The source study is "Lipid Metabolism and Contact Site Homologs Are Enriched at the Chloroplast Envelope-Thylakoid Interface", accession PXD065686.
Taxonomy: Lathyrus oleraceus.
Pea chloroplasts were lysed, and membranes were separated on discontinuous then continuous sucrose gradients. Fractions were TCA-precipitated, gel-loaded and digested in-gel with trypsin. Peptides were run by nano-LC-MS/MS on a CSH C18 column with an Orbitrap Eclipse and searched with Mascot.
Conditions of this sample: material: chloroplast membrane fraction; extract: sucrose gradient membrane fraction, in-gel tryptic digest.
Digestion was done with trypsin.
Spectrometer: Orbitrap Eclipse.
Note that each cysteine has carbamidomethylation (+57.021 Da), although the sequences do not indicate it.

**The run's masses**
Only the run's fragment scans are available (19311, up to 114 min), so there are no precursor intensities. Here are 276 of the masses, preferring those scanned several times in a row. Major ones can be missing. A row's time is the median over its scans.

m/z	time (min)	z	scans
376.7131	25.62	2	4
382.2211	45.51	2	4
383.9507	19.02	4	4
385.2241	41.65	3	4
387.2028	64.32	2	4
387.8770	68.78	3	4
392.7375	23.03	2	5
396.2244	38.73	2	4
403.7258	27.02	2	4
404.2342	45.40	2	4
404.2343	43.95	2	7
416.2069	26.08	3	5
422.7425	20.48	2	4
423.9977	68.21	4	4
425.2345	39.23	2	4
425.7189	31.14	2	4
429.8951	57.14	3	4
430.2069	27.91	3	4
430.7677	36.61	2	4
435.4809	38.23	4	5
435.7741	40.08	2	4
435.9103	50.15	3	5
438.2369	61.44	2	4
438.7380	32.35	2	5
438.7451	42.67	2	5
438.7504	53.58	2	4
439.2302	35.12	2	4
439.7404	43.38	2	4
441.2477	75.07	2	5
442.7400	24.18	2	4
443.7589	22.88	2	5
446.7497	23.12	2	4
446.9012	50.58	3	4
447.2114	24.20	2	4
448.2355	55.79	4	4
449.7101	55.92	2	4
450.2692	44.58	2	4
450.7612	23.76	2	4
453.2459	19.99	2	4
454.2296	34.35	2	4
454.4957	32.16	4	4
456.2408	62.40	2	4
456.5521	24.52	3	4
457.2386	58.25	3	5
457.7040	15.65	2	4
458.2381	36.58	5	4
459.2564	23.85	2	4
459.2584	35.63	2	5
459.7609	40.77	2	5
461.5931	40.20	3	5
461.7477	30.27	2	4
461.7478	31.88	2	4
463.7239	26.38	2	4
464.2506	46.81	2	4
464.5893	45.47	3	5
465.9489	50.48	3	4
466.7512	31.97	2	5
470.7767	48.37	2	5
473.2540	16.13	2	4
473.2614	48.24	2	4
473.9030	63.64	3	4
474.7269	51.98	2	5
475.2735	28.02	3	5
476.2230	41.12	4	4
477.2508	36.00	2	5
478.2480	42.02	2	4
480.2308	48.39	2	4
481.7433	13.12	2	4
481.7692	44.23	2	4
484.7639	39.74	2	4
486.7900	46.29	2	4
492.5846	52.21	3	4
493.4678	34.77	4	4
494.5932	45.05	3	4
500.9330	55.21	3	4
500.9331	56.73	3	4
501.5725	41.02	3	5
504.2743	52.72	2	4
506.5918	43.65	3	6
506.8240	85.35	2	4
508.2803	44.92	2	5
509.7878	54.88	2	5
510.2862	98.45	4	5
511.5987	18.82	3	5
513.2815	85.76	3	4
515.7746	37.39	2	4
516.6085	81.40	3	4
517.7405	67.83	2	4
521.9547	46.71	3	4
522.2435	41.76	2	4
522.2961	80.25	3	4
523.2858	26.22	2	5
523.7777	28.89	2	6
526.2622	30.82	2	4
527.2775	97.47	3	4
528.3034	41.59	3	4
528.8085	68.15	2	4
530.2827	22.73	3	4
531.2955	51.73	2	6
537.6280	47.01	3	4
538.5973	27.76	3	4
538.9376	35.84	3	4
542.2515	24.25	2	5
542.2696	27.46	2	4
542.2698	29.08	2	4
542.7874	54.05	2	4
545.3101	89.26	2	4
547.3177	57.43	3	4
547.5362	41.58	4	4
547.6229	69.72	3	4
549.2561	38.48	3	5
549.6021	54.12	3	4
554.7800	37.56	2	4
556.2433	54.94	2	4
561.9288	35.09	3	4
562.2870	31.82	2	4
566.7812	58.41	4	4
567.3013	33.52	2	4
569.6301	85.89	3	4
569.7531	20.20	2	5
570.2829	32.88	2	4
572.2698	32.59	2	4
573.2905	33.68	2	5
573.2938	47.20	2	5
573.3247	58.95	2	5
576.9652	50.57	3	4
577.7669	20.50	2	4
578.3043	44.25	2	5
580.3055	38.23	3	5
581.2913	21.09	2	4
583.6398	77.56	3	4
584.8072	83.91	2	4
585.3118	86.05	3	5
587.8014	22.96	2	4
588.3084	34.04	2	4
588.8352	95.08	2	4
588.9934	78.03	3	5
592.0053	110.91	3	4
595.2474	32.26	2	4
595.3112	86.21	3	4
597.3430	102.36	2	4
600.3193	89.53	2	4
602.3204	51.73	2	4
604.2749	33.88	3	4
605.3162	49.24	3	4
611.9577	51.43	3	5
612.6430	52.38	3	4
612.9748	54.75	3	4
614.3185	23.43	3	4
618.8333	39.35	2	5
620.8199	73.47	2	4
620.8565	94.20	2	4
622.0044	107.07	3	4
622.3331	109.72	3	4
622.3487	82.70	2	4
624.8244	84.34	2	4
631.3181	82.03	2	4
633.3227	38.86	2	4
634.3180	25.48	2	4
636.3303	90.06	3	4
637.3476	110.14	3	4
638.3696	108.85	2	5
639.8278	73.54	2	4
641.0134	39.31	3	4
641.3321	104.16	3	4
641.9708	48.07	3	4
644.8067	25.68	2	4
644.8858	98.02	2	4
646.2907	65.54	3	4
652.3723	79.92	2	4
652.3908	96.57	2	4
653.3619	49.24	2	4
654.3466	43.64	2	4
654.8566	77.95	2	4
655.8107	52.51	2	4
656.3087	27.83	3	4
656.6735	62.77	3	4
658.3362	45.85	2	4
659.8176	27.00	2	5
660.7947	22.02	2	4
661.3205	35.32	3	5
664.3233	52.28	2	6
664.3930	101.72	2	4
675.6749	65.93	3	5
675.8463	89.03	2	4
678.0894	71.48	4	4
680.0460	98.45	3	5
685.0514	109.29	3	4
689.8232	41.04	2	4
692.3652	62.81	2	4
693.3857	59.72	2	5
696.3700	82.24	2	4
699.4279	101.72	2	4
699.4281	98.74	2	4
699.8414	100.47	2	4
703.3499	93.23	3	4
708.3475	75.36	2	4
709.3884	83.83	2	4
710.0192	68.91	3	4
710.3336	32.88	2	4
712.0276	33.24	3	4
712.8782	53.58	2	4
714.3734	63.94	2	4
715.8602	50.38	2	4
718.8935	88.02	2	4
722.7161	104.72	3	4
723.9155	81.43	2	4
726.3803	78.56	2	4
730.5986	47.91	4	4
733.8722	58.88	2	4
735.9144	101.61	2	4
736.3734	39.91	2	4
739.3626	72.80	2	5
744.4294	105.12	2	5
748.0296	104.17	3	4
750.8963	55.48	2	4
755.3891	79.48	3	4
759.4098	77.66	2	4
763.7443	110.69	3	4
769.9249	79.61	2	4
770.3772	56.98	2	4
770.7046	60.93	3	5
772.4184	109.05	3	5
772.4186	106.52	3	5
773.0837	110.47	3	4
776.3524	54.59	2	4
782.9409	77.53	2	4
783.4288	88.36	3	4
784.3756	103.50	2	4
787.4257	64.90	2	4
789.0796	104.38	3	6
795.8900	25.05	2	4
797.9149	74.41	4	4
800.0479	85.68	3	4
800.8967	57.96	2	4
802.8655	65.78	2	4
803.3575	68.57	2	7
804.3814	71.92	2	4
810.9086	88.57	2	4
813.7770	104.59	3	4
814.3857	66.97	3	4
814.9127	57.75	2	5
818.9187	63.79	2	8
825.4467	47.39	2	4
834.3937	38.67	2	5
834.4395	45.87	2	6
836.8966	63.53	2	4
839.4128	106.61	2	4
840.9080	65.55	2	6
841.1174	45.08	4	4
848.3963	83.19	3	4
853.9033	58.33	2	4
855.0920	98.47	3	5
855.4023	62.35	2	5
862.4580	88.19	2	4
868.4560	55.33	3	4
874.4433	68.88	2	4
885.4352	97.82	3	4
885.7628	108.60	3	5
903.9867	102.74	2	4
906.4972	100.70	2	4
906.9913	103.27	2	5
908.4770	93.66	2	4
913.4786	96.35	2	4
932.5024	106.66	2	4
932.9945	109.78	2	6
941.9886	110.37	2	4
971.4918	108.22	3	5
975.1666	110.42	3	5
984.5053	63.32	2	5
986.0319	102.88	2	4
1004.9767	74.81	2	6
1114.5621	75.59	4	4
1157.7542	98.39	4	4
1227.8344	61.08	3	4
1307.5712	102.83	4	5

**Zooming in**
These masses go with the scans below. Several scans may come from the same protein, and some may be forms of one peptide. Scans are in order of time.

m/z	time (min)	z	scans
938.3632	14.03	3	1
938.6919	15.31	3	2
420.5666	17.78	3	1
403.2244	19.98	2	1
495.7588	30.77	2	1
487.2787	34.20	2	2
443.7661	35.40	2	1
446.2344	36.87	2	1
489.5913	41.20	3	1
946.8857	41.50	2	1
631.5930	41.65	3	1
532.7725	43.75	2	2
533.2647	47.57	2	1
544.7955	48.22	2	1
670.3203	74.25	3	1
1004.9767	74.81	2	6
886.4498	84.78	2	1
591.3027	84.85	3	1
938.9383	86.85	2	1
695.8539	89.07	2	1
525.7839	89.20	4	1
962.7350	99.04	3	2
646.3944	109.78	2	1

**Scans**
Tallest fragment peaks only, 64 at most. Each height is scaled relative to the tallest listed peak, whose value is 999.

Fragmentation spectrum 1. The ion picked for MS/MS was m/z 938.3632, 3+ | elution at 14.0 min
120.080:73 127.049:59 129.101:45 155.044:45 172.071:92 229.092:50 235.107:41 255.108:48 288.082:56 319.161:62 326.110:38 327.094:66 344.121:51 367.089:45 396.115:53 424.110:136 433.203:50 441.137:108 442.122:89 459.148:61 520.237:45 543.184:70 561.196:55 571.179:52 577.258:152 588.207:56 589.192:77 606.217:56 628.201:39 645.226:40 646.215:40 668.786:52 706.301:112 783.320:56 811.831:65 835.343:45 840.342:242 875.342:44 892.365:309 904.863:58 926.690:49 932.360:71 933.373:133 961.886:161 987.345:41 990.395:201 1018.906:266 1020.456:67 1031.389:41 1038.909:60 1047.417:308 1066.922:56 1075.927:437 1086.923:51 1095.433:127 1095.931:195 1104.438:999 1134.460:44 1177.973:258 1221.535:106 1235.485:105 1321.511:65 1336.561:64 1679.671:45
Top hit: GNGDDFGGGGGGGEGGGGDDSNKGEEGSNGDK (99%)
Fragment matches: 1104.438 = y26++, 1075.927 = y25++, 892.365 = y9+, 1047.417 = y24++, 1018.906 = y23++, 1177.973 = y27++, 840.342 = y18++, 990.395 = y22++, 1095.931 = y26-NH3++, 961.886 = y21++, 577.258 = y6+, 933.373 = y20++, 1095.433 = y26-H2O++, 706.301 = y7+, 441.137 = b5-H2O+, 1221.535 = y12+, 1235.485 = y28++, 172.071 = b2+, 442.122 = b5-NH3+, 589.192 = b6-NH3+, 120.080 = immonium F, 932.360 = parent-H2O+++, 1020.456 = y10+, 327.094 = b4-NH3+, 811.831 = y17++, 1321.511 = y30++, 1336.561 = y13+, 319.161 = y3+, 459.148 = b5+, 1038.909 = y24-NH3++, 904.863 = y19++, 783.320 = y16++, 1066.922 = y25-H2O++, 288.082 = int. GDD, 606.217 = b6+, 588.207 = b6-H2O+, 668.786 = y13++, 344.121 = b4+, 433.203 = y4+, 229.092 = b3+, 129.101 = y1-H2O+, 835.343 = y8+, 1679.671 = y18+, 155.044 = b2-NH3+, 520.237 = y5+, 875.342 = y9-NH3+, 645.226 = b7-H2O+, 646.215 = b7-NH3+, 326.110 = b4-H2O+

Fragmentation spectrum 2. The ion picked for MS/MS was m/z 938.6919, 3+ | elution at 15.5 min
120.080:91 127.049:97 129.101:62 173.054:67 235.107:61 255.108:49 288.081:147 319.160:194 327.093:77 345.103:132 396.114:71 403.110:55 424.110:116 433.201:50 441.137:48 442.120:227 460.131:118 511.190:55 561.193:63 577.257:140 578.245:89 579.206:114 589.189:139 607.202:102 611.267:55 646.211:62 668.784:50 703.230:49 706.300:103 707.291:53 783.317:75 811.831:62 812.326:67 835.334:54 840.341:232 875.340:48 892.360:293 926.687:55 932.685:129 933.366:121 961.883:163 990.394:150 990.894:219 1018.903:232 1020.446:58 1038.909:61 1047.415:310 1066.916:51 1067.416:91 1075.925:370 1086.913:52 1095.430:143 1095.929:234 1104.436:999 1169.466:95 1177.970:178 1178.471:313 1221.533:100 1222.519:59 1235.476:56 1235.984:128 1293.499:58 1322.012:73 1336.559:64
Relative to scan 1, the neutral mass is about 0.99 Da heavier. Shared peaks include scan 1's y21++, y22++, y23++, y24++, y25++, y26++, y27++ and y28++. Moved by the same mass: scan 1's b2+ to 173.054, b4+ to 345.103, b5+ to 460.131, b6+ to 607.202.
Top hit: GN[Deamidated]GDDFGGGGGGGEGGGGDDSNKGEEGSNGDK (95%)
Fragment matches: 1104.436 = y26++, 1075.925 = y25++, 1178.471 = y27++ iso1, 1047.415 = y24++, 892.360 = y9+, 1095.929 = y26-NH3++, 840.341 = y18++, 1018.903 = y23++, 442.120 = b5-H2O+, 990.894 = y22++ iso1, 319.160 = y3+, 1177.970 = y27++, 961.883 = y21++, 990.394 = y22++, 288.081 = int. N[Deamidated]GD, 1095.430 = y26-H2O++, 577.257 = y6+, 589.189 = b6-H2O+, 345.103 = b4+, 932.685 = parent-H2O+++, 1235.984 = y28++ iso1, 933.366 = y20++, 460.131 = b5+, 579.206 = a6+, 706.300 = y7+, 607.202 = b6+, 1221.533 = y12+, 1169.466 = y27-NH3++, 1067.416 = y25-NH3++, 120.080 = immonium F, 327.093 = b4-H2O+, 783.317 = y16++, 812.326 = y17++ iso1, 173.054 = b2+, 1336.559 = y13+, 646.211 = b7-H2O+, 811.831 = y17++, 129.101 = y1-H2O+, 1038.909 = y24-NH3++, 1235.476 = y28++, 403.110 = int. N[Deamidated]GDD, 611.267 = y12++, 835.334 = y8+, 1066.916 = y25-H2O++, 433.201 = y4+, 668.784 = y13++, 703.230 = b8-H2O+, 875.340 = y9-NH3+

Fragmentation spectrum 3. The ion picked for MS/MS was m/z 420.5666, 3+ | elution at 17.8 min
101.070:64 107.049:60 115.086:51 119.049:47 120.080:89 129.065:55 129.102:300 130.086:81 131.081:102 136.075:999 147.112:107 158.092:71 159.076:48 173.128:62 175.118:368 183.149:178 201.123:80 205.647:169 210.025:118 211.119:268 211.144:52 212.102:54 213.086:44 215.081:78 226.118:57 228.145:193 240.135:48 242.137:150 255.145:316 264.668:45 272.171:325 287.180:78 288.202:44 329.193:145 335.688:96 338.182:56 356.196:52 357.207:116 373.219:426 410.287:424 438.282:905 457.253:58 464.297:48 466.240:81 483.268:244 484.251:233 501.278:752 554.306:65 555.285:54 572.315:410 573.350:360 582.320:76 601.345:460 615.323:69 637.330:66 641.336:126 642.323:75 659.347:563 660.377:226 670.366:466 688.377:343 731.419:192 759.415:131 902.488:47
Top hit: ARPIYSAQTPR (99%)
Fragment matches: 136.075 = immonium Y, 438.282 = b4+, 501.278 = y4+, 659.347 = y6+, 670.366 = b6-H2O+, 601.345 = b5+, 373.219 = y3+, 410.287 = a4+, 572.315 = y5+, 175.118 = y1+, 573.350 = a5+, 688.377 = b6+, 272.171 = y2+, 255.145 = y2-NH3+, 211.119 = b2-NH3+, 483.268 = y4-H2O+, 484.251 = y4-NH3+, 660.377 = a6+, 228.145 = b2+, 731.419 = a7+, 183.149 = int. PI-CO, 242.137 = y4-H2O++, 759.415 = b7+, 641.336 = y6-H2O+, 131.081 = int. SA-CO, 335.688 = b6-H2O++, 642.323 = y6-NH3+, 158.092 = y1-NH3+, 554.306 = y5-H2O+, 101.070 = immonium Q, 555.285 = y5-NH3+, 356.196 = y3-NH3+, 211.144 = int. PI, 159.076 = int. SA

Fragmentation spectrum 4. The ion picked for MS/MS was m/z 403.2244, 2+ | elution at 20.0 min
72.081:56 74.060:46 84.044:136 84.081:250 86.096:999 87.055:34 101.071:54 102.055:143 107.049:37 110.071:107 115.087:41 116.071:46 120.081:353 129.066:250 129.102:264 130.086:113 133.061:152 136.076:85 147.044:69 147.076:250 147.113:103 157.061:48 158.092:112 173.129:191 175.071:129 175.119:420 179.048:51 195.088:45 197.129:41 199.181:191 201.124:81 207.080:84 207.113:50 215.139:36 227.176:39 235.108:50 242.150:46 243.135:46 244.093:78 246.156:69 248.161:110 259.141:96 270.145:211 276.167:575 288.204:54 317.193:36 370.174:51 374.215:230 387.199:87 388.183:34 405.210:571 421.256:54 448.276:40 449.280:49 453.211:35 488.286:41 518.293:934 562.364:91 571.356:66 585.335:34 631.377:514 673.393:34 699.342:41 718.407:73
Top hit: SSLIETR (99%)
Fragment matches: 86.096 = immonium L/I, 518.293 = y4+, 276.167 = y2+, 405.210 = y3+, 631.377 = y5+, 175.119 = y1+, 147.076 = a2+, 270.145 = b3-H2O+, 199.181 = int. LI-CO, 173.129 = int. SL-CO, 102.055 = immonium E, 84.044 = immonium E-H2O, 175.071 = b2+, 158.092 = y1-NH3+, 259.141 = y2-NH3+, 387.199 = y3-H2O+, 201.124 = int. SL, 718.407 = y6+, 157.061 = b2-H2O+, 74.060 = immonium T, 243.135 = int. IE, 227.176 = int. LI, 215.139 = int. IE-CO, 388.183 = y3-NH3+

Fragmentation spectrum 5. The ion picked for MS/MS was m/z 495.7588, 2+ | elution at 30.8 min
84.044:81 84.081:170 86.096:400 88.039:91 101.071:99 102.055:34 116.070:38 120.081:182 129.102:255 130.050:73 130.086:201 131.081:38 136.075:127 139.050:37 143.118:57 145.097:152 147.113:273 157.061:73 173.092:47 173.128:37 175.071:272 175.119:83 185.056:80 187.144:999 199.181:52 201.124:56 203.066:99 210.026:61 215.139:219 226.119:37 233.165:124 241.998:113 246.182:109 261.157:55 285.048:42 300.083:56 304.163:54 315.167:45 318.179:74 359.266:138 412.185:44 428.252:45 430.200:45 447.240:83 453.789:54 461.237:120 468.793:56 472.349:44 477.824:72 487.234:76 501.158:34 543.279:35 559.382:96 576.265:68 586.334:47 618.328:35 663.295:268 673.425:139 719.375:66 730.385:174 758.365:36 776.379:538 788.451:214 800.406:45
Top hit: DSDNSILVK (99%)
Fragment matches: 86.096 = immonium L/I, 147.113 = y1+, 175.071 = a2+, 129.102 = y1-H2O+, 788.451 = y7+, 130.086 = y1-NH3+, 84.081 = immonium K-NH3, 673.425 = y6+, 359.266 = y3+, 246.182 = y2+, 203.066 = b2+, 559.382 = y5+, 88.039 = a1+, 185.056 = b2-H2O+, 300.083 = b3-H2O+, 315.167 = int. NSI, 428.252 = int. NSIL, 472.349 = y4+, 501.158 = b5-H2O+

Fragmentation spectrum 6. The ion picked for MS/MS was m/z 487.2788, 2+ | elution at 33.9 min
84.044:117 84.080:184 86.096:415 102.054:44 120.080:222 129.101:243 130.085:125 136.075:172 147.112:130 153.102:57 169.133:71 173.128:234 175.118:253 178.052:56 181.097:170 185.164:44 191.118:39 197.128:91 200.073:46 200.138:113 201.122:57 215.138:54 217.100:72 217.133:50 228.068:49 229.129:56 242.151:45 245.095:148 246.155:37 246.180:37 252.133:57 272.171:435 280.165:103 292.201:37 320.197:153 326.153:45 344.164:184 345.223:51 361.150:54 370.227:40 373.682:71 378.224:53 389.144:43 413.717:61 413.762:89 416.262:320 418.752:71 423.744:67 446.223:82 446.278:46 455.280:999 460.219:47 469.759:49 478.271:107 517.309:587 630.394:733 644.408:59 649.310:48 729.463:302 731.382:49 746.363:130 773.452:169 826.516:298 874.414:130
Top hit: M[Oxidation]PVLTAVAR (99%)
Fragment matches: 455.280 = parent-CH4SO++, 630.394 = y6+, 517.309 = y5+, 86.096 = immonium L/I, 416.262 = y4+, 729.463 = y7+, 826.516 = y8+, 175.118 = y1+, 344.164 = b3+, 181.097 = b2-CH4SO+, 245.095 = b2+, 478.271 = parent-H2O++, 280.165 = b3-CH4SO+, 197.128 = int. PV, 413.762 = y8++, 217.100 = a2+, 169.133 = int. PV-CO, 229.129 = y2-NH3+, 215.138 = int. LT, 345.223 = y3+, 326.153 = b3-H2O+, 242.151 = int. AVA, 246.155 = y2+

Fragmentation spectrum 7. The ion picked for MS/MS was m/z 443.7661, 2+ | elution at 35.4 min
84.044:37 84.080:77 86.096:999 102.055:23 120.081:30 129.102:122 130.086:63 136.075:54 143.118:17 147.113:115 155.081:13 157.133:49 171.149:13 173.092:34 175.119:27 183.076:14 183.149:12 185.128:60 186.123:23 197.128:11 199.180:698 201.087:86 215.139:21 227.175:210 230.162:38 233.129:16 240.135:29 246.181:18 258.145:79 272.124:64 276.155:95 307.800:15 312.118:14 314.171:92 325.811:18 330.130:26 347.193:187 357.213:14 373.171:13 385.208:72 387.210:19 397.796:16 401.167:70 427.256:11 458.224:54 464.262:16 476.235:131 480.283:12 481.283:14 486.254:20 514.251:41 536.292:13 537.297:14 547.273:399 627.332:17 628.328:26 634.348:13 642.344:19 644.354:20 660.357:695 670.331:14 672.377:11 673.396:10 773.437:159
Top hit: LLIAEAEK (99%)
Fragment matches: 86.096 = immonium L/I, 199.180 = a2+, 660.357 = y6+, 547.273 = y5+, 227.175 = b2+, 347.193 = y3+, 773.437 = y7+, 476.235 = y4+, 129.102 = y1-H2O+, 147.113 = y1+, 276.155 = y2+, 314.171 = int. IAE, 201.087 = int. AE, 258.145 = y2-H2O+, 84.080 = immonium K-NH3, 385.208 = int. IAEA, 401.167 = int. AEAE, 272.124 = int. AEA, 130.086 = y1-NH3+, 185.128 = int. IA, 458.224 = y4-H2O+, 157.133 = int. IA-CO, 84.044 = immonium E-H2O, 173.092 = int. AE-CO, 330.130 = int. EAE, 102.055 = immonium E, 642.344 = y6-H2O+, 183.076 = int. AE-H2O, 312.118 = int. EAE-H2O, 427.256 = int. LIAE

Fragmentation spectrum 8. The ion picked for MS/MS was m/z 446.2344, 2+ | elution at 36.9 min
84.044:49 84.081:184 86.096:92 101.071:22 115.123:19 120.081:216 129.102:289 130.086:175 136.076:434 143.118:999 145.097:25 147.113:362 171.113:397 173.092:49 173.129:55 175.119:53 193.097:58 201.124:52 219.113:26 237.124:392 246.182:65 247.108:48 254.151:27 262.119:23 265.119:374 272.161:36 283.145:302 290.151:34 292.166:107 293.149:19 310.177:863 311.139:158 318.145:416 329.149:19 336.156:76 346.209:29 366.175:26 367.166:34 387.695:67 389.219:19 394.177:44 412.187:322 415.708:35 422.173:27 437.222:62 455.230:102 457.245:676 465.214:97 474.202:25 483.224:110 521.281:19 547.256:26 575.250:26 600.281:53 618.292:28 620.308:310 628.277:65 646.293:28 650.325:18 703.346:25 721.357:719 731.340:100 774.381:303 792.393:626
Top hit: VATYFYK (99%)
Fragment matches: 143.118 = a2+, 310.177 = y2+, 721.357 = y5+, 457.245 = y3+, 792.393 = y6+, 136.076 = immonium Y, 318.145 = int. ATY-H2O, 171.113 = b2+, 237.124 = int. TY-CO, 265.119 = int. TY, 147.113 = y1+, 412.187 = int. TYF, 620.308 = y4+, 774.381 = y6-H2O+, 283.145 = int. YF-CO, 129.102 = y1-H2O+, 120.081 = immonium F, 84.081 = immonium K-NH3, 130.086 = y1-NH3+, 311.139 = int. YF, 483.224 = int. ATYF, 292.166 = y2-H2O+, 336.156 = int. ATY, 387.695 = y6-H2O++, 173.092 = int. AT, 247.108 = int. TY-H2O, 394.177 = int. TYF-H2O, 272.161 = b3+, 254.151 = b3-H2O+, 575.250 = int. TYFY, 703.346 = y5-H2O+, 474.202 = int. YFY, 145.097 = int. AT-CO, 293.149 = y2-NH3+

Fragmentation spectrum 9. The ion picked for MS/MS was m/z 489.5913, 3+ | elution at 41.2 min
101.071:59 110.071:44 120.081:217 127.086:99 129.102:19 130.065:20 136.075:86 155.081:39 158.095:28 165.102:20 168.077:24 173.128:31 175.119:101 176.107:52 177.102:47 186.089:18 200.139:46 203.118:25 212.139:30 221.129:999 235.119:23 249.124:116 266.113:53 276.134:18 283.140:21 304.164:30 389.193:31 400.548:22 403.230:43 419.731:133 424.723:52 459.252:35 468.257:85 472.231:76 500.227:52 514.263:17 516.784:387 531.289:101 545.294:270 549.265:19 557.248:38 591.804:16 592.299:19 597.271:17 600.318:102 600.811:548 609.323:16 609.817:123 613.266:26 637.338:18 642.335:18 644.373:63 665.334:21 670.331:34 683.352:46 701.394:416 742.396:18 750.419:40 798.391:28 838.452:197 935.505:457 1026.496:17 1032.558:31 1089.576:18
Top hit: unknown
Part of the spectrum fits: TFQGPPHGIQVER [z=3] - 175.119 = y1+, 249.124 = b2+, 304.164 = y2+, 403.230 = y3+, 531.289 = y4+, 644.373 = y5+, 701.394 = y6+, 838.452 = y7+, 935.505 = y8+, 1032.558 = y9+, 1089.576 = y10+

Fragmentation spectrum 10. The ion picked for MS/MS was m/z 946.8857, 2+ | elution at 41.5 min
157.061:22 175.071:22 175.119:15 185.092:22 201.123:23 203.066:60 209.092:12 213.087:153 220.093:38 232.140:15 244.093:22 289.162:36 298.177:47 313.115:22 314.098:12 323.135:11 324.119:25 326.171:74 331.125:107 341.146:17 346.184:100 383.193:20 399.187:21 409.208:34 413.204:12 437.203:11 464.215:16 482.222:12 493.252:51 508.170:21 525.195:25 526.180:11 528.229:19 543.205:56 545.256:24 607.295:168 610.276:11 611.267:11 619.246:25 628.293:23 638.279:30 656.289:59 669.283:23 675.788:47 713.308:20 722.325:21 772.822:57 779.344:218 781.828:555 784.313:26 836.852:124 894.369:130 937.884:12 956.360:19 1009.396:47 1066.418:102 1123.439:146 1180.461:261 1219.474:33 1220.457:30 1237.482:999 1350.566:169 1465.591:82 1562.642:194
Top hit: SDQPDIGGGGDDGDNFGGGR (99%)
Fragment matches: 1237.482 = y14+, 781.828 = y17++, 1180.461 = y13+, 779.344 = y8+, 1562.642 = y17+, 1350.566 = y15+, 607.295 = y6+, 213.087 = int. PD, 1123.439 = y12+, 894.369 = y9+, 836.852 = y18-H2O++, 331.125 = b3+, 1066.418 = y11+, 346.184 = y4+, 1465.591 = y16+, 326.171 = int. PDI, 203.066 = b2+, 656.289 = b6+, 772.822 = y17-H2O++, 543.205 = b5+, 493.252 = y5+, 675.788 = y15++, 1009.396 = y10+, 289.162 = y3+, 1219.474 = y14-H2O+, 1220.457 = y14-NH3+, 638.279 = b6-H2O+, 619.246 = y14++, 525.195 = b5-H2O+, 628.293 = a6+, 244.093 = int. DQ, 313.115 = b3-H2O+, 175.071 = a2+, 185.092 = int. PD-CO, 722.325 = y7+, 383.193 = int. PDIG, 713.308 = b7+, 341.146 = int. DQP, 232.140 = y2+, 175.119 = y1+, 314.098 = b3-NH3+, 937.884 = parent-H2O++, 526.180 = b5-NH3+

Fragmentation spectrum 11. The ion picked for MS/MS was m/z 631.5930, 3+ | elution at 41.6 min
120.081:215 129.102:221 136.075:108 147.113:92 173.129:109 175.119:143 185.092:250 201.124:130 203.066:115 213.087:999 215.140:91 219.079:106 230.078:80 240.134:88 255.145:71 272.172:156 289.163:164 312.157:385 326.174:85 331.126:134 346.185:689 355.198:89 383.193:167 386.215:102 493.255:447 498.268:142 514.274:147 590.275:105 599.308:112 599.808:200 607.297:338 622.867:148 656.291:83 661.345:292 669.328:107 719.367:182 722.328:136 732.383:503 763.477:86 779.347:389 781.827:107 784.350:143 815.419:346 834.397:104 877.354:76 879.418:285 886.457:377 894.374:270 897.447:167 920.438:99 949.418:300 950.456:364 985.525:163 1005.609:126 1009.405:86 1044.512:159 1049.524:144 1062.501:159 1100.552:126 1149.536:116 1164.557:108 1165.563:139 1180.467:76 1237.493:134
The same neutral mass as scan 10, at another charge and at about the same time. The peaks in common include scan 10's y6+, y7+, y8+, y9+, y10+, y13+, y14+ and y17++.
Top hit: SDQPDIGGGGDDGDNFGGGR (99%)
Fragment matches: 346.185 = y4+, 493.255 = y5+, 779.347 = y8+, 607.297 = y6+, 894.374 = y9+, 120.081 = immonium F, 383.193 = int. PDIG, 289.163 = y3+, 175.119 = y1+, 722.328 = y7+, 331.126 = b3+, 1237.493 = y14+, 203.066 = b2+, 781.827 = y17++, 590.275 = y6-NH3+, 1009.405 = y10+, 326.174 = int. PDI, 656.291 = b6+, 230.078 = int. GGD, 877.354 = y9-NH3+, 1180.467 = y13+

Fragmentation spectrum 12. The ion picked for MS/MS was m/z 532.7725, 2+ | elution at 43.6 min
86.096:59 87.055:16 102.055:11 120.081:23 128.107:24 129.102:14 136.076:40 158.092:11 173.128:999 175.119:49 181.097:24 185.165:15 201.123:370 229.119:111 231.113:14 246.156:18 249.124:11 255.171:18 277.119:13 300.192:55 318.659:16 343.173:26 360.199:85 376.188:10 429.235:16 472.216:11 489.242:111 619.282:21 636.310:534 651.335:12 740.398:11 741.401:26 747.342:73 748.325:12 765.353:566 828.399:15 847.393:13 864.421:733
Top hit: SIVEFENAR (99%)
Fragment matches: 173.128 = a2+, 864.421 = y7+, 765.353 = y6+, 636.310 = y5+, 201.123 = b2+, 229.119 = int. VE, 489.242 = y4+, 360.199 = y3+, 747.342 = y6-H2O+, 86.096 = immonium L/I, 300.192 = b3+, 175.119 = y1+, 343.173 = y3-NH3+, 120.081 = immonium F, 619.282 = y5-NH3+, 246.156 = y2+, 429.235 = b4+, 318.659 = y5++, 87.055 = immonium N, 277.119 = int. EF, 847.393 = y7-NH3+, 748.325 = y6-NH3+, 472.216 = y4-NH3+, 102.055 = immonium E, 158.092 = y1-NH3+, 249.124 = int. EF-CO, 376.188 = int. VEF

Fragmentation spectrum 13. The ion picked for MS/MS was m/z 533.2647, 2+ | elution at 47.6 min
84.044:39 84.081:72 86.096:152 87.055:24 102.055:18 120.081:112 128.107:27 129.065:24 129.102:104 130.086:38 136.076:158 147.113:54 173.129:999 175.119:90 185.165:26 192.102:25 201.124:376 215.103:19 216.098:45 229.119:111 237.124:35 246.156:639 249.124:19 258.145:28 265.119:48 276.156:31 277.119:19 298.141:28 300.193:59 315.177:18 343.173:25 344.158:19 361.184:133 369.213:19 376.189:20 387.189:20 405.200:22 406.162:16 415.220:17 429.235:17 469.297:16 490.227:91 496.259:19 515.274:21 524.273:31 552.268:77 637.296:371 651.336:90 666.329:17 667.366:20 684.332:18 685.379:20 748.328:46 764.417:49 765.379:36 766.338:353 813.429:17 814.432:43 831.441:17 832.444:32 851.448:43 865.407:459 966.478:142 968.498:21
Relative to scan 12, the neutral mass is about 0.98 Da heavier. Shared peaks include scan 12's b2+, b3+, b4+, y1+ and y2+. Moved by the same mass: scan 12's y3+ to 361.184, y4+ to 490.227, y5+ to 637.296, y6+ to 766.338, y7+ to 865.407.
Top hit: SIVEFEN[Deamidated]AR (99%)
Fragment matches: 173.129 = a2+, 246.156 = y2+, 865.407 = y7+, 201.124 = b2+, 637.296 = y5+, 766.338 = y6+, 86.096 = immonium L/I, 361.184 = y3+, 120.081 = immonium F, 229.119 = int. VE, 490.227 = y4+, 175.119 = y1+, 300.193 = b3+, 748.328 = y6-H2O+, 84.044 = immonium E-H2O, 343.173 = y3-H2O+, 376.189 = int. VEF, 277.119 = int. EF, 249.124 = int. EF-CO, 344.158 = y3-NH3+, 102.055 = immonium E, 429.235 = b4+, 406.162 = int. EFE

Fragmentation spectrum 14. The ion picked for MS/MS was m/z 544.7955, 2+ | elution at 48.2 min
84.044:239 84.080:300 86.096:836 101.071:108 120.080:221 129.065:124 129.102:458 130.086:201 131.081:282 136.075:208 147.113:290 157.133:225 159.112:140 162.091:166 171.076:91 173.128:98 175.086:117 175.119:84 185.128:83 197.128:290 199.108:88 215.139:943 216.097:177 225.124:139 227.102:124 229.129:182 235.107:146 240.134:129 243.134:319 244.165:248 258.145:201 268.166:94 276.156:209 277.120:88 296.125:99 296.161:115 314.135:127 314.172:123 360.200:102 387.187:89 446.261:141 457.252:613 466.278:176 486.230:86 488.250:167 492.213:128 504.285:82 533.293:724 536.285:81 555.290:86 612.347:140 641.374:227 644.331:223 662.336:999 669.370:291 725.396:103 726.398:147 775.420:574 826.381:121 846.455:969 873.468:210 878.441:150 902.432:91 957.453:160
Top hit: ELALESGIEK (99%)
Fragment matches: 662.336 = y6+, 846.455 = y8+, 215.139 = a2+, 86.096 = immonium L/I, 533.293 = y5+, 775.420 = y7+, 129.102 = y1-H2O+, 243.134 = b2+, 84.080 = immonium K-NH3, 147.113 = y1+, 84.044 = immonium E-H2O, 157.133 = int. LA-CO, 644.331 = y6-H2O+, 276.156 = y2+, 130.086 = y1-NH3+, 258.145 = y2-H2O+, 446.261 = y4+, 225.124 = b2-H2O+, 314.172 = b3+, 296.161 = b3-H2O+, 387.187 = int. LESG, 185.128 = int. LA, 536.285 = parent-NH3++

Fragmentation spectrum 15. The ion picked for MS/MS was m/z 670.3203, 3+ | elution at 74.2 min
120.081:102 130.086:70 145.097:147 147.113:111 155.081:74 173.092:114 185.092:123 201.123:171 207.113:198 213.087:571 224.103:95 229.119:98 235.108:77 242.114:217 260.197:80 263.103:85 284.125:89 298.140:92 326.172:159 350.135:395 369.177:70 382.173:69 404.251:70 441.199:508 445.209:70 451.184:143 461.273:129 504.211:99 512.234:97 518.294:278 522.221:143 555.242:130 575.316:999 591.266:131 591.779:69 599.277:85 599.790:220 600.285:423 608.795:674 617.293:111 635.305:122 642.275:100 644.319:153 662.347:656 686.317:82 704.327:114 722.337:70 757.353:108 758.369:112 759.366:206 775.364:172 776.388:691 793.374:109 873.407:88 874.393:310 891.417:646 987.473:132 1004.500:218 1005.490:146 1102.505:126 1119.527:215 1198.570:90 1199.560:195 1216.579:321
Top hit: ATSFDLSAPDLDNSGGGGSIK (99%)
Fragment matches: 575.316 = y7+, 776.388 = y9+, 608.795 = y13++, 662.347 = y8+, 891.417 = y10+, 213.087 = int. PD, 441.199 = int. PDLD, 600.285 = y13-NH3++, 350.135 = int. SFD, 1216.579 = y13+, 874.393 = y10-NH3+, 518.294 = y6+, 599.790 = y13-H2O++, 1004.500 = y11+, 242.114 = b3-H2O+, 1119.527 = y12+, 759.366 = y9-NH3+, 207.113 = int. SF-CO, 1199.560 = y13-NH3+, 775.364 = b8-H2O+, 201.123 = int. LS, 326.172 = int. PDL, 644.319 = y14++, 145.097 = a2+, 451.184 = int. TSFD, 522.221 = b5+, 987.473 = y11-NH3+, 555.242 = int. PDLDN, 461.273 = y5+, 1102.505 = y12-NH3+, 185.092 = int. PD-CO, 635.305 = b6+, 173.092 = b2+, 704.327 = b7-H2O+, 617.293 = b6-H2O+, 147.113 = y1+, 793.374 = b8+, 120.081 = immonium F, 642.275 = int. PDLDNS, 504.211 = b5-H2O+, 229.119 = int. DL, 1198.570 = y13-H2O+, 284.125 = int. APD, 873.407 = y10-H2O+, 263.103 = int. FD, 260.197 = y2+, 235.108 = int. SF, 155.081 = b2-H2O+, 130.086 = y1-NH3+, 404.251 = y4+, 722.337 = b7+

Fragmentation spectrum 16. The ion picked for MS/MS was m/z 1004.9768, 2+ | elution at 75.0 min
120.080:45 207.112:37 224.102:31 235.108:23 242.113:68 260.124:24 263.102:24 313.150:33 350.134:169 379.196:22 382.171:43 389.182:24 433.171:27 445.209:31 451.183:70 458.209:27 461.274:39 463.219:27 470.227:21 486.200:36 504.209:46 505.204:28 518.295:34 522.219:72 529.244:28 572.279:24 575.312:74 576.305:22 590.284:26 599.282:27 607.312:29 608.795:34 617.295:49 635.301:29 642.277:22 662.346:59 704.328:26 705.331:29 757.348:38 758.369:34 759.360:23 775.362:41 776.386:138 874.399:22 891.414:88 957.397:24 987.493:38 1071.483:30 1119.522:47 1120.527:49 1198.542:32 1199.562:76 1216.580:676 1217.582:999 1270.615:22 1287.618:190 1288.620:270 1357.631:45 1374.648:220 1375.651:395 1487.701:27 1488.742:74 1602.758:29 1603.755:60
Same neutral mass as scan 15, in a different charge state. Shared peaks include that scan's y6+, y7+, y8+, y9+, y10+, y12+, y13+ and y13++.
Top hit: ATSFDLSAPDLDNSGGGGSIK (99%)
Fragment matches: 1217.582 = y13+ iso1, 1216.580 = y13+, 1288.620 = y14+ iso1, 1374.648 = y15+, 1287.618 = y14+, 350.134 = int. SFD, 776.386 = y9+, 891.414 = y10+, 1199.562 = y13-NH3+, 575.312 = y7+, 522.219 = b5+, 451.183 = int. TSFD, 242.113 = b3-H2O+, 662.346 = y8+, 1120.527 = y12+ iso1, 617.295 = b6-H2O+, 1119.522 = y12+, 504.209 = b5-H2O+, 1357.631 = y15-NH3+, 120.080 = immonium F, 775.362 = b8-H2O+, 461.274 = y5+, 207.112 = int. SF-CO, 518.295 = y6+, 608.795 = y13++, 607.312 = a6+, 1602.758 = y17+, 635.301 = b6+, 463.219 = int. SFDL, 704.328 = b7-H2O+, 389.182 = b4-H2O+, 263.102 = int. FD, 260.124 = b3+, 235.108 = int. SF, 759.360 = y9-NH3+, 874.399 = y10-NH3+

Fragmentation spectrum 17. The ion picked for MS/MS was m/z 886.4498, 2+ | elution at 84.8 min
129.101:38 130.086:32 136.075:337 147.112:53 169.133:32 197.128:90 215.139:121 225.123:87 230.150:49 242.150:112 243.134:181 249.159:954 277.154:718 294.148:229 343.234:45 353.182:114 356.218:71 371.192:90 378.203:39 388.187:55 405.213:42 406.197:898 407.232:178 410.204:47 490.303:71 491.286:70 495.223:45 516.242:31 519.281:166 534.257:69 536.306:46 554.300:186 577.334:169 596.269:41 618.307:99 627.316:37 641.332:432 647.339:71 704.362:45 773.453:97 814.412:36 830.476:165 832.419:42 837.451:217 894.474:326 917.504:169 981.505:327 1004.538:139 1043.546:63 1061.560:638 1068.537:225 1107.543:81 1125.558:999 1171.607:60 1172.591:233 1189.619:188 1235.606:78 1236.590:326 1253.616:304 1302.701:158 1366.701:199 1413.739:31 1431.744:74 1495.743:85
Top hit: YLELQGSSGPVSFLM[Oxidation]K (99%)
Fragment matches: 1125.558 = y11+, 249.159 = a2+, 406.197 = b3+, 277.154 = b2+, 1061.560 = y11-CH4SO+, 641.332 = y5+, 136.075 = immonium Y, 981.505 = y9+, 894.474 = y8+, 1236.590 = y12-NH3+, 1253.616 = y12+, 294.148 = y2+, 1068.537 = y10+, 837.451 = y7+, 1366.701 = y13+, 1189.619 = y12-CH4SO+, 554.300 = y4+, 243.134 = int. LE, 407.232 = y3+, 917.504 = y9-CH4SO+, 577.334 = y5-CH4SO+, 519.281 = b4+, 830.476 = y8-CH4SO+, 1302.701 = y13-CH4SO+, 1004.538 = y10-CH4SO+, 215.139 = int. LE-CO, 353.182 = int. ELQ-H2O, 242.150 = int. LQ, 618.307 = y12-H2O++, 773.453 = y7-CH4SO+, 197.128 = int. PV, 371.192 = int. ELQ, 225.123 = int. LE-H2O, 1495.743 = y14+, 1107.543 = y11-H2O+, 1235.606 = y12-H2O+, 1431.744 = y14-CH4SO+, 647.339 = b5+, 356.218 = int. LEL, 490.303 = y4-CH4SO+, 491.286 = a4+, 388.187 = b3-H2O+, 147.112 = y1+, 230.150 = y2-CH4SO+, 495.223 = int. SFLM[Oxidation], 343.234 = y3-CH4SO+, 704.362 = b6+, 378.203 = a3+, 129.101 = y1-H2O+, 627.316 = y12++, 130.086 = y1-NH3+, 169.133 = int. PV-CO

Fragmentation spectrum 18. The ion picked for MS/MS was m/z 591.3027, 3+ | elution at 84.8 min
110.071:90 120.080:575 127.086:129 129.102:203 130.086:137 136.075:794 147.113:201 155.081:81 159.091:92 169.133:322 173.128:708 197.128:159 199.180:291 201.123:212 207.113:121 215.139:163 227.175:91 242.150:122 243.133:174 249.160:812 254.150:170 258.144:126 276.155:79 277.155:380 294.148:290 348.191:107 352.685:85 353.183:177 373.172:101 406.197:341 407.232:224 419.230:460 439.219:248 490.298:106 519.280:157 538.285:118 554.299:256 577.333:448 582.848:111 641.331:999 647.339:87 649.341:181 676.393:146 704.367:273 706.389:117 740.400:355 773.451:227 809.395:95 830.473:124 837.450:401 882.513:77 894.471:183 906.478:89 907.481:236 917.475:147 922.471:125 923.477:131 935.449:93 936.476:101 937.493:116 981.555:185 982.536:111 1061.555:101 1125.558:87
The same neutral mass as scan 17, at another charge and at about the same time. Shared peaks include scan 17's y1+, y2+, y3+, y4+, y5+, y7+, y8+ and y11+.
Top hit: YLELQGSSGPVSFLM[Oxidation]K (99%)
Fragment matches: 641.331 = y5+, 249.160 = a2+, 136.075 = immonium Y, 120.080 = immonium F, 419.230 = y7++, 577.333 = y5-CH4SO+, 837.450 = y7+, 277.155 = b2+, 740.400 = y6+, 406.197 = b3+, 169.133 = int. PV-CO, 294.148 = y2+, 704.367 = b6+, 554.299 = y4+, 773.451 = y7-CH4SO+, 407.232 = y3+, 129.102 = y1-H2O+, 147.113 = y1+, 894.471 = y8+, 243.133 = int. LE, 254.150 = int. GPV, 215.139 = int. LE-CO, 197.128 = int. PV, 519.280 = b4+, 130.086 = y1-NH3+, 127.086 = int. GP-CO, 830.473 = y8-CH4SO+, 242.150 = int. LQ, 348.191 = int. SFL, 490.298 = y4-CH4SO+, 1061.555 = y11-CH4SO+, 935.449 = b9+, 647.339 = b5+, 1125.558 = y11+, 155.081 = int. GP

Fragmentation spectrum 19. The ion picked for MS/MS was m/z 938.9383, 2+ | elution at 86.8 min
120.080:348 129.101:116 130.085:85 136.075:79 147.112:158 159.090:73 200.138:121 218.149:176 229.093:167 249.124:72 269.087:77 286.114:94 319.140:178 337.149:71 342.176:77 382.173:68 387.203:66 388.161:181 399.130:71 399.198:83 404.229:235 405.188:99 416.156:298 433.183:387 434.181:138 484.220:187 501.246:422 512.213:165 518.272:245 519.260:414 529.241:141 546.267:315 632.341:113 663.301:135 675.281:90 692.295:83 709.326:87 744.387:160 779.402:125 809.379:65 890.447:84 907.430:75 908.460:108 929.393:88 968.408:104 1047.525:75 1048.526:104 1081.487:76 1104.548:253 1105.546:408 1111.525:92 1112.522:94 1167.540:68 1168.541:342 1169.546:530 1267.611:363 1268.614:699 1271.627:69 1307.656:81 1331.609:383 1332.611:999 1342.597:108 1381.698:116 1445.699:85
Top hit: FGNNIYGGM[Oxidation]QFIDWAK (99%)
Fragment matches: 501.246 = y4-H2O+, 519.260 = y4+, 433.183 = b4+, 1331.609 = y11+, 1267.611 = y11-CH4SO+, 120.080 = immonium F, 1168.541 = y10+, 546.267 = b5+, 416.156 = b4-NH3+, 1104.548 = y10-CH4SO+, 518.272 = a5+, 404.229 = y3+, 319.140 = b3+, 218.149 = y2+, 229.093 = int. NN, 147.112 = y1+, 529.241 = b5-NH3+, 779.402 = y6+, 200.138 = y2-H2O+, 129.101 = y1-H2O+, 632.341 = y5+, 405.188 = a4+, 286.114 = int. GNN, 1112.522 = y9+ iso1, 1111.525 = y9+, 709.326 = b6+, 130.085 = y1-NH3+, 890.447 = y7-NH3+, 399.198 = int. GNNI, 136.075 = immonium Y, 342.176 = int. NNI, 1047.525 = y9-CH4SO+, 159.090 = immonium W, 387.203 = y3-NH3+

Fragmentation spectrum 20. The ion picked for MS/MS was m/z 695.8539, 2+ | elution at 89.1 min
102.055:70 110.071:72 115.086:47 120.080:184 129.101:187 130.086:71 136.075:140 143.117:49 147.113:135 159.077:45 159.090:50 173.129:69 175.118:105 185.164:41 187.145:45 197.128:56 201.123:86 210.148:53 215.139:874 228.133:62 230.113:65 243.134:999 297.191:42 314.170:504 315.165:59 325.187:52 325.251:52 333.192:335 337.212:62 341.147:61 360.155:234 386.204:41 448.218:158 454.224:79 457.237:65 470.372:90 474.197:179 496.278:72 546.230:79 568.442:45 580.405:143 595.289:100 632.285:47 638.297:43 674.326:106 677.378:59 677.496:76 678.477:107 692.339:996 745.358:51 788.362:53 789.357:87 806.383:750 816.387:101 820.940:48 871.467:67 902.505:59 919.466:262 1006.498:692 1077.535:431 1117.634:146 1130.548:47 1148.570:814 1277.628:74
Top hit: LEAASINPFDWK (99%)
Fragment matches: 243.134 = b2+, 692.339 = y5+, 215.139 = a2+, 1148.570 = y10+, 806.383 = y6+, 1006.498 = y8+, 314.170 = b3+, 1077.535 = y9+, 333.192 = y2+, 919.466 = y7+, 360.155 = int. PFD, 129.101 = y1-H2O+, 120.080 = immonium F, 474.197 = int. NPFD, 448.218 = y3+, 147.113 = y1+, 674.326 = y5-H2O+, 595.289 = y4+, 789.357 = y6-NH3+, 201.123 = int. SI, 454.224 = b5-H2O+, 130.086 = y1-NH3+, 102.055 = immonium E, 173.129 = int. SI-CO, 230.113 = int. AAS, 228.133 = int. IN, 315.165 = int. SIN, 325.187 = int. INP, 159.090 = immonium W, 159.077 = int. AS, 386.204 = int. ASIN

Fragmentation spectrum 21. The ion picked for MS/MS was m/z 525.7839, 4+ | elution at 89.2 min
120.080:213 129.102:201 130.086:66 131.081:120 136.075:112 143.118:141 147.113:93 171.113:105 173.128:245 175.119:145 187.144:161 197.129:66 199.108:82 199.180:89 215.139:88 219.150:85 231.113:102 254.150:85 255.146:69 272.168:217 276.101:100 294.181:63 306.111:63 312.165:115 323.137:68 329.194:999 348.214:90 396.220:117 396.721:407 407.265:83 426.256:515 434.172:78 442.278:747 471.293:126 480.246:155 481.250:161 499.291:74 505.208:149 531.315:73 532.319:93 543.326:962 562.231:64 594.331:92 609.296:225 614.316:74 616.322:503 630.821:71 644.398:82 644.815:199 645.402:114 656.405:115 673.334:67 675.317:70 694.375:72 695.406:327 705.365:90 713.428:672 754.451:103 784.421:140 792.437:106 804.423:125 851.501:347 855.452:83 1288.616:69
Top hit: SAM[Oxidation]QAGIDKLADAVGLTLGPR (99%)
Fragment matches: 329.194 = y3+, 543.326 = y5+, 442.278 = y4+, 713.428 = y7+, 609.296 = b12++, 272.168 = y2+, 644.815 = b13++, 187.144 = int. LT-CO, 505.208 = b5+, 175.119 = y1+, 143.118 = int. GI-CO, 131.081 = a2+, 312.165 = y3-NH3+, 656.405 = y6+, 171.113 = int. GI, 276.101 = int. M[Oxidation]Q, 348.214 = y7-H2O++, 215.139 = int. LT, 434.172 = b4+, 675.317 = b7+, 1288.616 = b13+, 255.146 = y2-NH3+, 197.129 = int. LT-H2O, 562.231 = b6+, 306.111 = b3+

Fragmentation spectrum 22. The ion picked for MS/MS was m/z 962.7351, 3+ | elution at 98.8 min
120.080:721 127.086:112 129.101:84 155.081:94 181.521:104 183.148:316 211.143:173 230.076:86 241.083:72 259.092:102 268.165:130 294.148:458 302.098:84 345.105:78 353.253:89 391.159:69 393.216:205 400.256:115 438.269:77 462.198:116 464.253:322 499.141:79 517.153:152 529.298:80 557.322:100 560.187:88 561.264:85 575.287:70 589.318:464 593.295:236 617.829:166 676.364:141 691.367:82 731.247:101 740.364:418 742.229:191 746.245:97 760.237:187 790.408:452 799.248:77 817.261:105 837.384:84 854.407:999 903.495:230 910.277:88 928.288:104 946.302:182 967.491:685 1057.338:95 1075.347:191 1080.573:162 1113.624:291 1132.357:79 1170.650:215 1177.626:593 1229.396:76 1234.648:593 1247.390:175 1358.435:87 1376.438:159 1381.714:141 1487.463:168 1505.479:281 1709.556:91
Top hit: GGDDGDGGEGEEGDEEFGPLLNFEAVM[Oxidation]K (99%)
Fragment matches: 854.407 = y7+, 120.080 = immonium F, 967.491 = y8+, 1177.626 = y10+, 1234.648 = y11+, 589.318 = y10++, 294.148 = y2+, 790.408 = y7-CH4SO+, 740.364 = y6+, 464.253 = y4+, 183.148 = int. PL-CO, 1113.624 = y10-CH4SO+, 1505.479 = b16+, 593.295 = y5+, 903.495 = y8-CH4SO+, 1170.650 = y11-CH4SO+, 393.216 = y3+, 1075.347 = b12+, 742.229 = b9-H2O+, 760.237 = b9+, 946.302 = b11+, 1247.390 = b14+, 211.143 = int. PL, 1487.463 = b16-H2O+, 617.829 = y11++, 1080.573 = y9+, 1376.438 = b15+, 517.153 = b6+, 676.364 = y6-CH4SO+, 1381.714 = y12+, 268.165 = int. GPL, 462.198 = int. NFEA, 400.256 = y4-CH4SO+, 127.086 = int. GP-CO, 817.261 = b10+, 928.288 = b11-H2O+, 259.092 = int. EE, 557.322 = y10-CH4SO++, 1057.338 = b12-H2O+, 155.081 = int. GP, 1709.556 = b18+, 1358.435 = b15-H2O+, 230.076 = b3+, 129.101 = y1-H2O+, 302.098 = int. EGD, 837.384 = y7-NH3+, 691.367 = y12++, 529.298 = y5-CH4SO+, 1132.357 = b13+, 499.141 = b6-H2O+, 345.105 = b4+, 438.269 = int. PLLN, 799.248 = b10-H2O+, 241.083 = int. EE-H2O, 575.287 = y5-H2O+, 391.159 = int. NFE

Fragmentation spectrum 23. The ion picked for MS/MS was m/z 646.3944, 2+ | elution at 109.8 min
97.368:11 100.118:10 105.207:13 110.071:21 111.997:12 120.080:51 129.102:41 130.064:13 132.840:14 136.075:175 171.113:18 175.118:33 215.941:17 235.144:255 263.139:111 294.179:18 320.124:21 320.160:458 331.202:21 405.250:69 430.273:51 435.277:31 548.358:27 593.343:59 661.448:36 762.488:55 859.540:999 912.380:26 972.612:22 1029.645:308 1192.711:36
Top hit: VYGLPTLILFR (99%)
Fragment matches: 859.540 = y7+, 320.160 = b3+, 1029.645 = y9+, 235.144 = a2+, 136.075 = immonium Y, 263.139 = b2+, 762.488 = y6+, 120.080 = immonium F, 430.273 = y7++, 661.448 = y5+, 1192.711 = y10+, 175.118 = y1+, 435.277 = y3+, 548.358 = y4+, 972.612 = y8+, 171.113 = int. GL

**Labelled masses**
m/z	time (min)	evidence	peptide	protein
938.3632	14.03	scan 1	GNGDDFGGGGGGGEGGGGDDSNKGEEGSNGDK	Protein FATTY ACID EXPORT 2, chloroplastic (A0A9D5AQ56)
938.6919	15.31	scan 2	GN[Deamidated]GDDFGGGGGGGEGGGGDDSNKGEEGSNGDK	Protein FATTY ACID EXPORT 2, chloroplastic (A0A9D5AQ56)
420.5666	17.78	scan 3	ARPIYSAQTPR	Nuclease associated modular domain-containing protein (A0A9D4XM27)
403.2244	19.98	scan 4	SSLIETR	Nuclease associated modular domain-containing protein (A0A9D4XM27)
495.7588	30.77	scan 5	DSDNSILVK	Nuclease associated modular domain-containing protein (A0A9D4XM27)
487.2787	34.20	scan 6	M[Oxidation]PVLTAVAR	Glycerol-3-phosphate dehydrogenase [NAD(+)] (A0A9D5B4R2)
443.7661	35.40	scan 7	LLIAEAEK	Nuclease associated modular domain-containing protein (A0A9D4XM27)
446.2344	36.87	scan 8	VATYFYK	Retention in endoplasmic reticulum protein 1 (A0A9D5ANF8)
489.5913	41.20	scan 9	unassigned	-
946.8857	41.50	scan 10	SDQPDIGGGGDDGDNFGGGR	Retention in endoplasmic reticulum protein 1 (A0A9D5ANF8)
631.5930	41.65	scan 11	SDQPDIGGGGDDGDNFGGGR	Retention in endoplasmic reticulum protein 1 (A0A9D5ANF8)
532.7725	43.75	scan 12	SIVEFENAR	RuBisCO large subunit-binding protein subunit alpha, chloroplastic (P08926)
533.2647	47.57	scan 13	SIVEFEN[Deamidated]AR	RuBisCO large subunit-binding protein subunit alpha, chloroplastic (P08926)
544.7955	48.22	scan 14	ELALESGIEK	Ferrochelatase (A0A9D4VIH0)
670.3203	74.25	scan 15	ATSFDLSAPDLDNSGGGGSIK	Protein FATTY ACID EXPORT 2, chloroplastic (A0A9D5AQ56)
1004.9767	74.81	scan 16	ATSFDLSAPDLDNSGGGGSIK	Protein FATTY ACID EXPORT 2, chloroplastic (A0A9D5AQ56)
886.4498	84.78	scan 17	YLELQGSSGPVSFLM[Oxidation]K	Retention in endoplasmic reticulum protein 1 (A0A9D5ANF8)
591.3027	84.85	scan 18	YLELQGSSGPVSFLM[Oxidation]K	Retention in endoplasmic reticulum protein 1 (A0A9D5ANF8)
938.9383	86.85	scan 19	FGNNIYGGM[Oxidation]QFIDWAK	Retention in endoplasmic reticulum protein 1 (A0A9D5ANF8)
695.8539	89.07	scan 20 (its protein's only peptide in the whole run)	LEAASINPFDWK	Enoyl reductase (ER) domain-containing protein (A0A9D4XZ89) (rests on one peptide)
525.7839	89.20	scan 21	SAM[Oxidation]QAGIDKLADAVGLTLGPR	RuBisCO large subunit-binding protein subunit alpha, chloroplastic (P08926)
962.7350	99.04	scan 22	GGDDGDGGEGEEGDEEFGPLLNFEAVM[Oxidation]K	Retention in endoplasmic reticulum protein 1 (A0A9D5ANF8)
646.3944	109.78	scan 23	VYGLPTLILFR	Thioredoxin domain-containing protein (A0A9D5ABD9)

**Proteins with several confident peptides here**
- Scans 1, 2, 15 and 16: 2 peptides of Protein FATTY ACID EXPORT 2, chloroplastic (KIW84_040727, A0A9D5AQ56). These scans cover residues 61-113 of its 225 residues.
- Scans 3, 4, 5 and 7: 4 peptides of Nuclease associated modular domain-containing protein (KIW84_030010, A0A9D4XM27). These scans cover residues 294-304, 313-321, 375-382 and 399-405 of its 541 residues.
- Scans 8, 10, 11, 17, 18, 19 and 22: 5 peptides of Retention in endoplasmic reticulum protein 1 (KIW84_057145, A0A9D5ANF8). These scans cover residues 70-117, 147-162, 275-281 and 373-388 of its 393 residues.
- Scans 12, 13 and 21: 2 peptides of RuBisCO large subunit-binding protein subunit alpha, chloroplastic (P08926). These scans cover residues 60-80 and 256-264 of its 587 residues.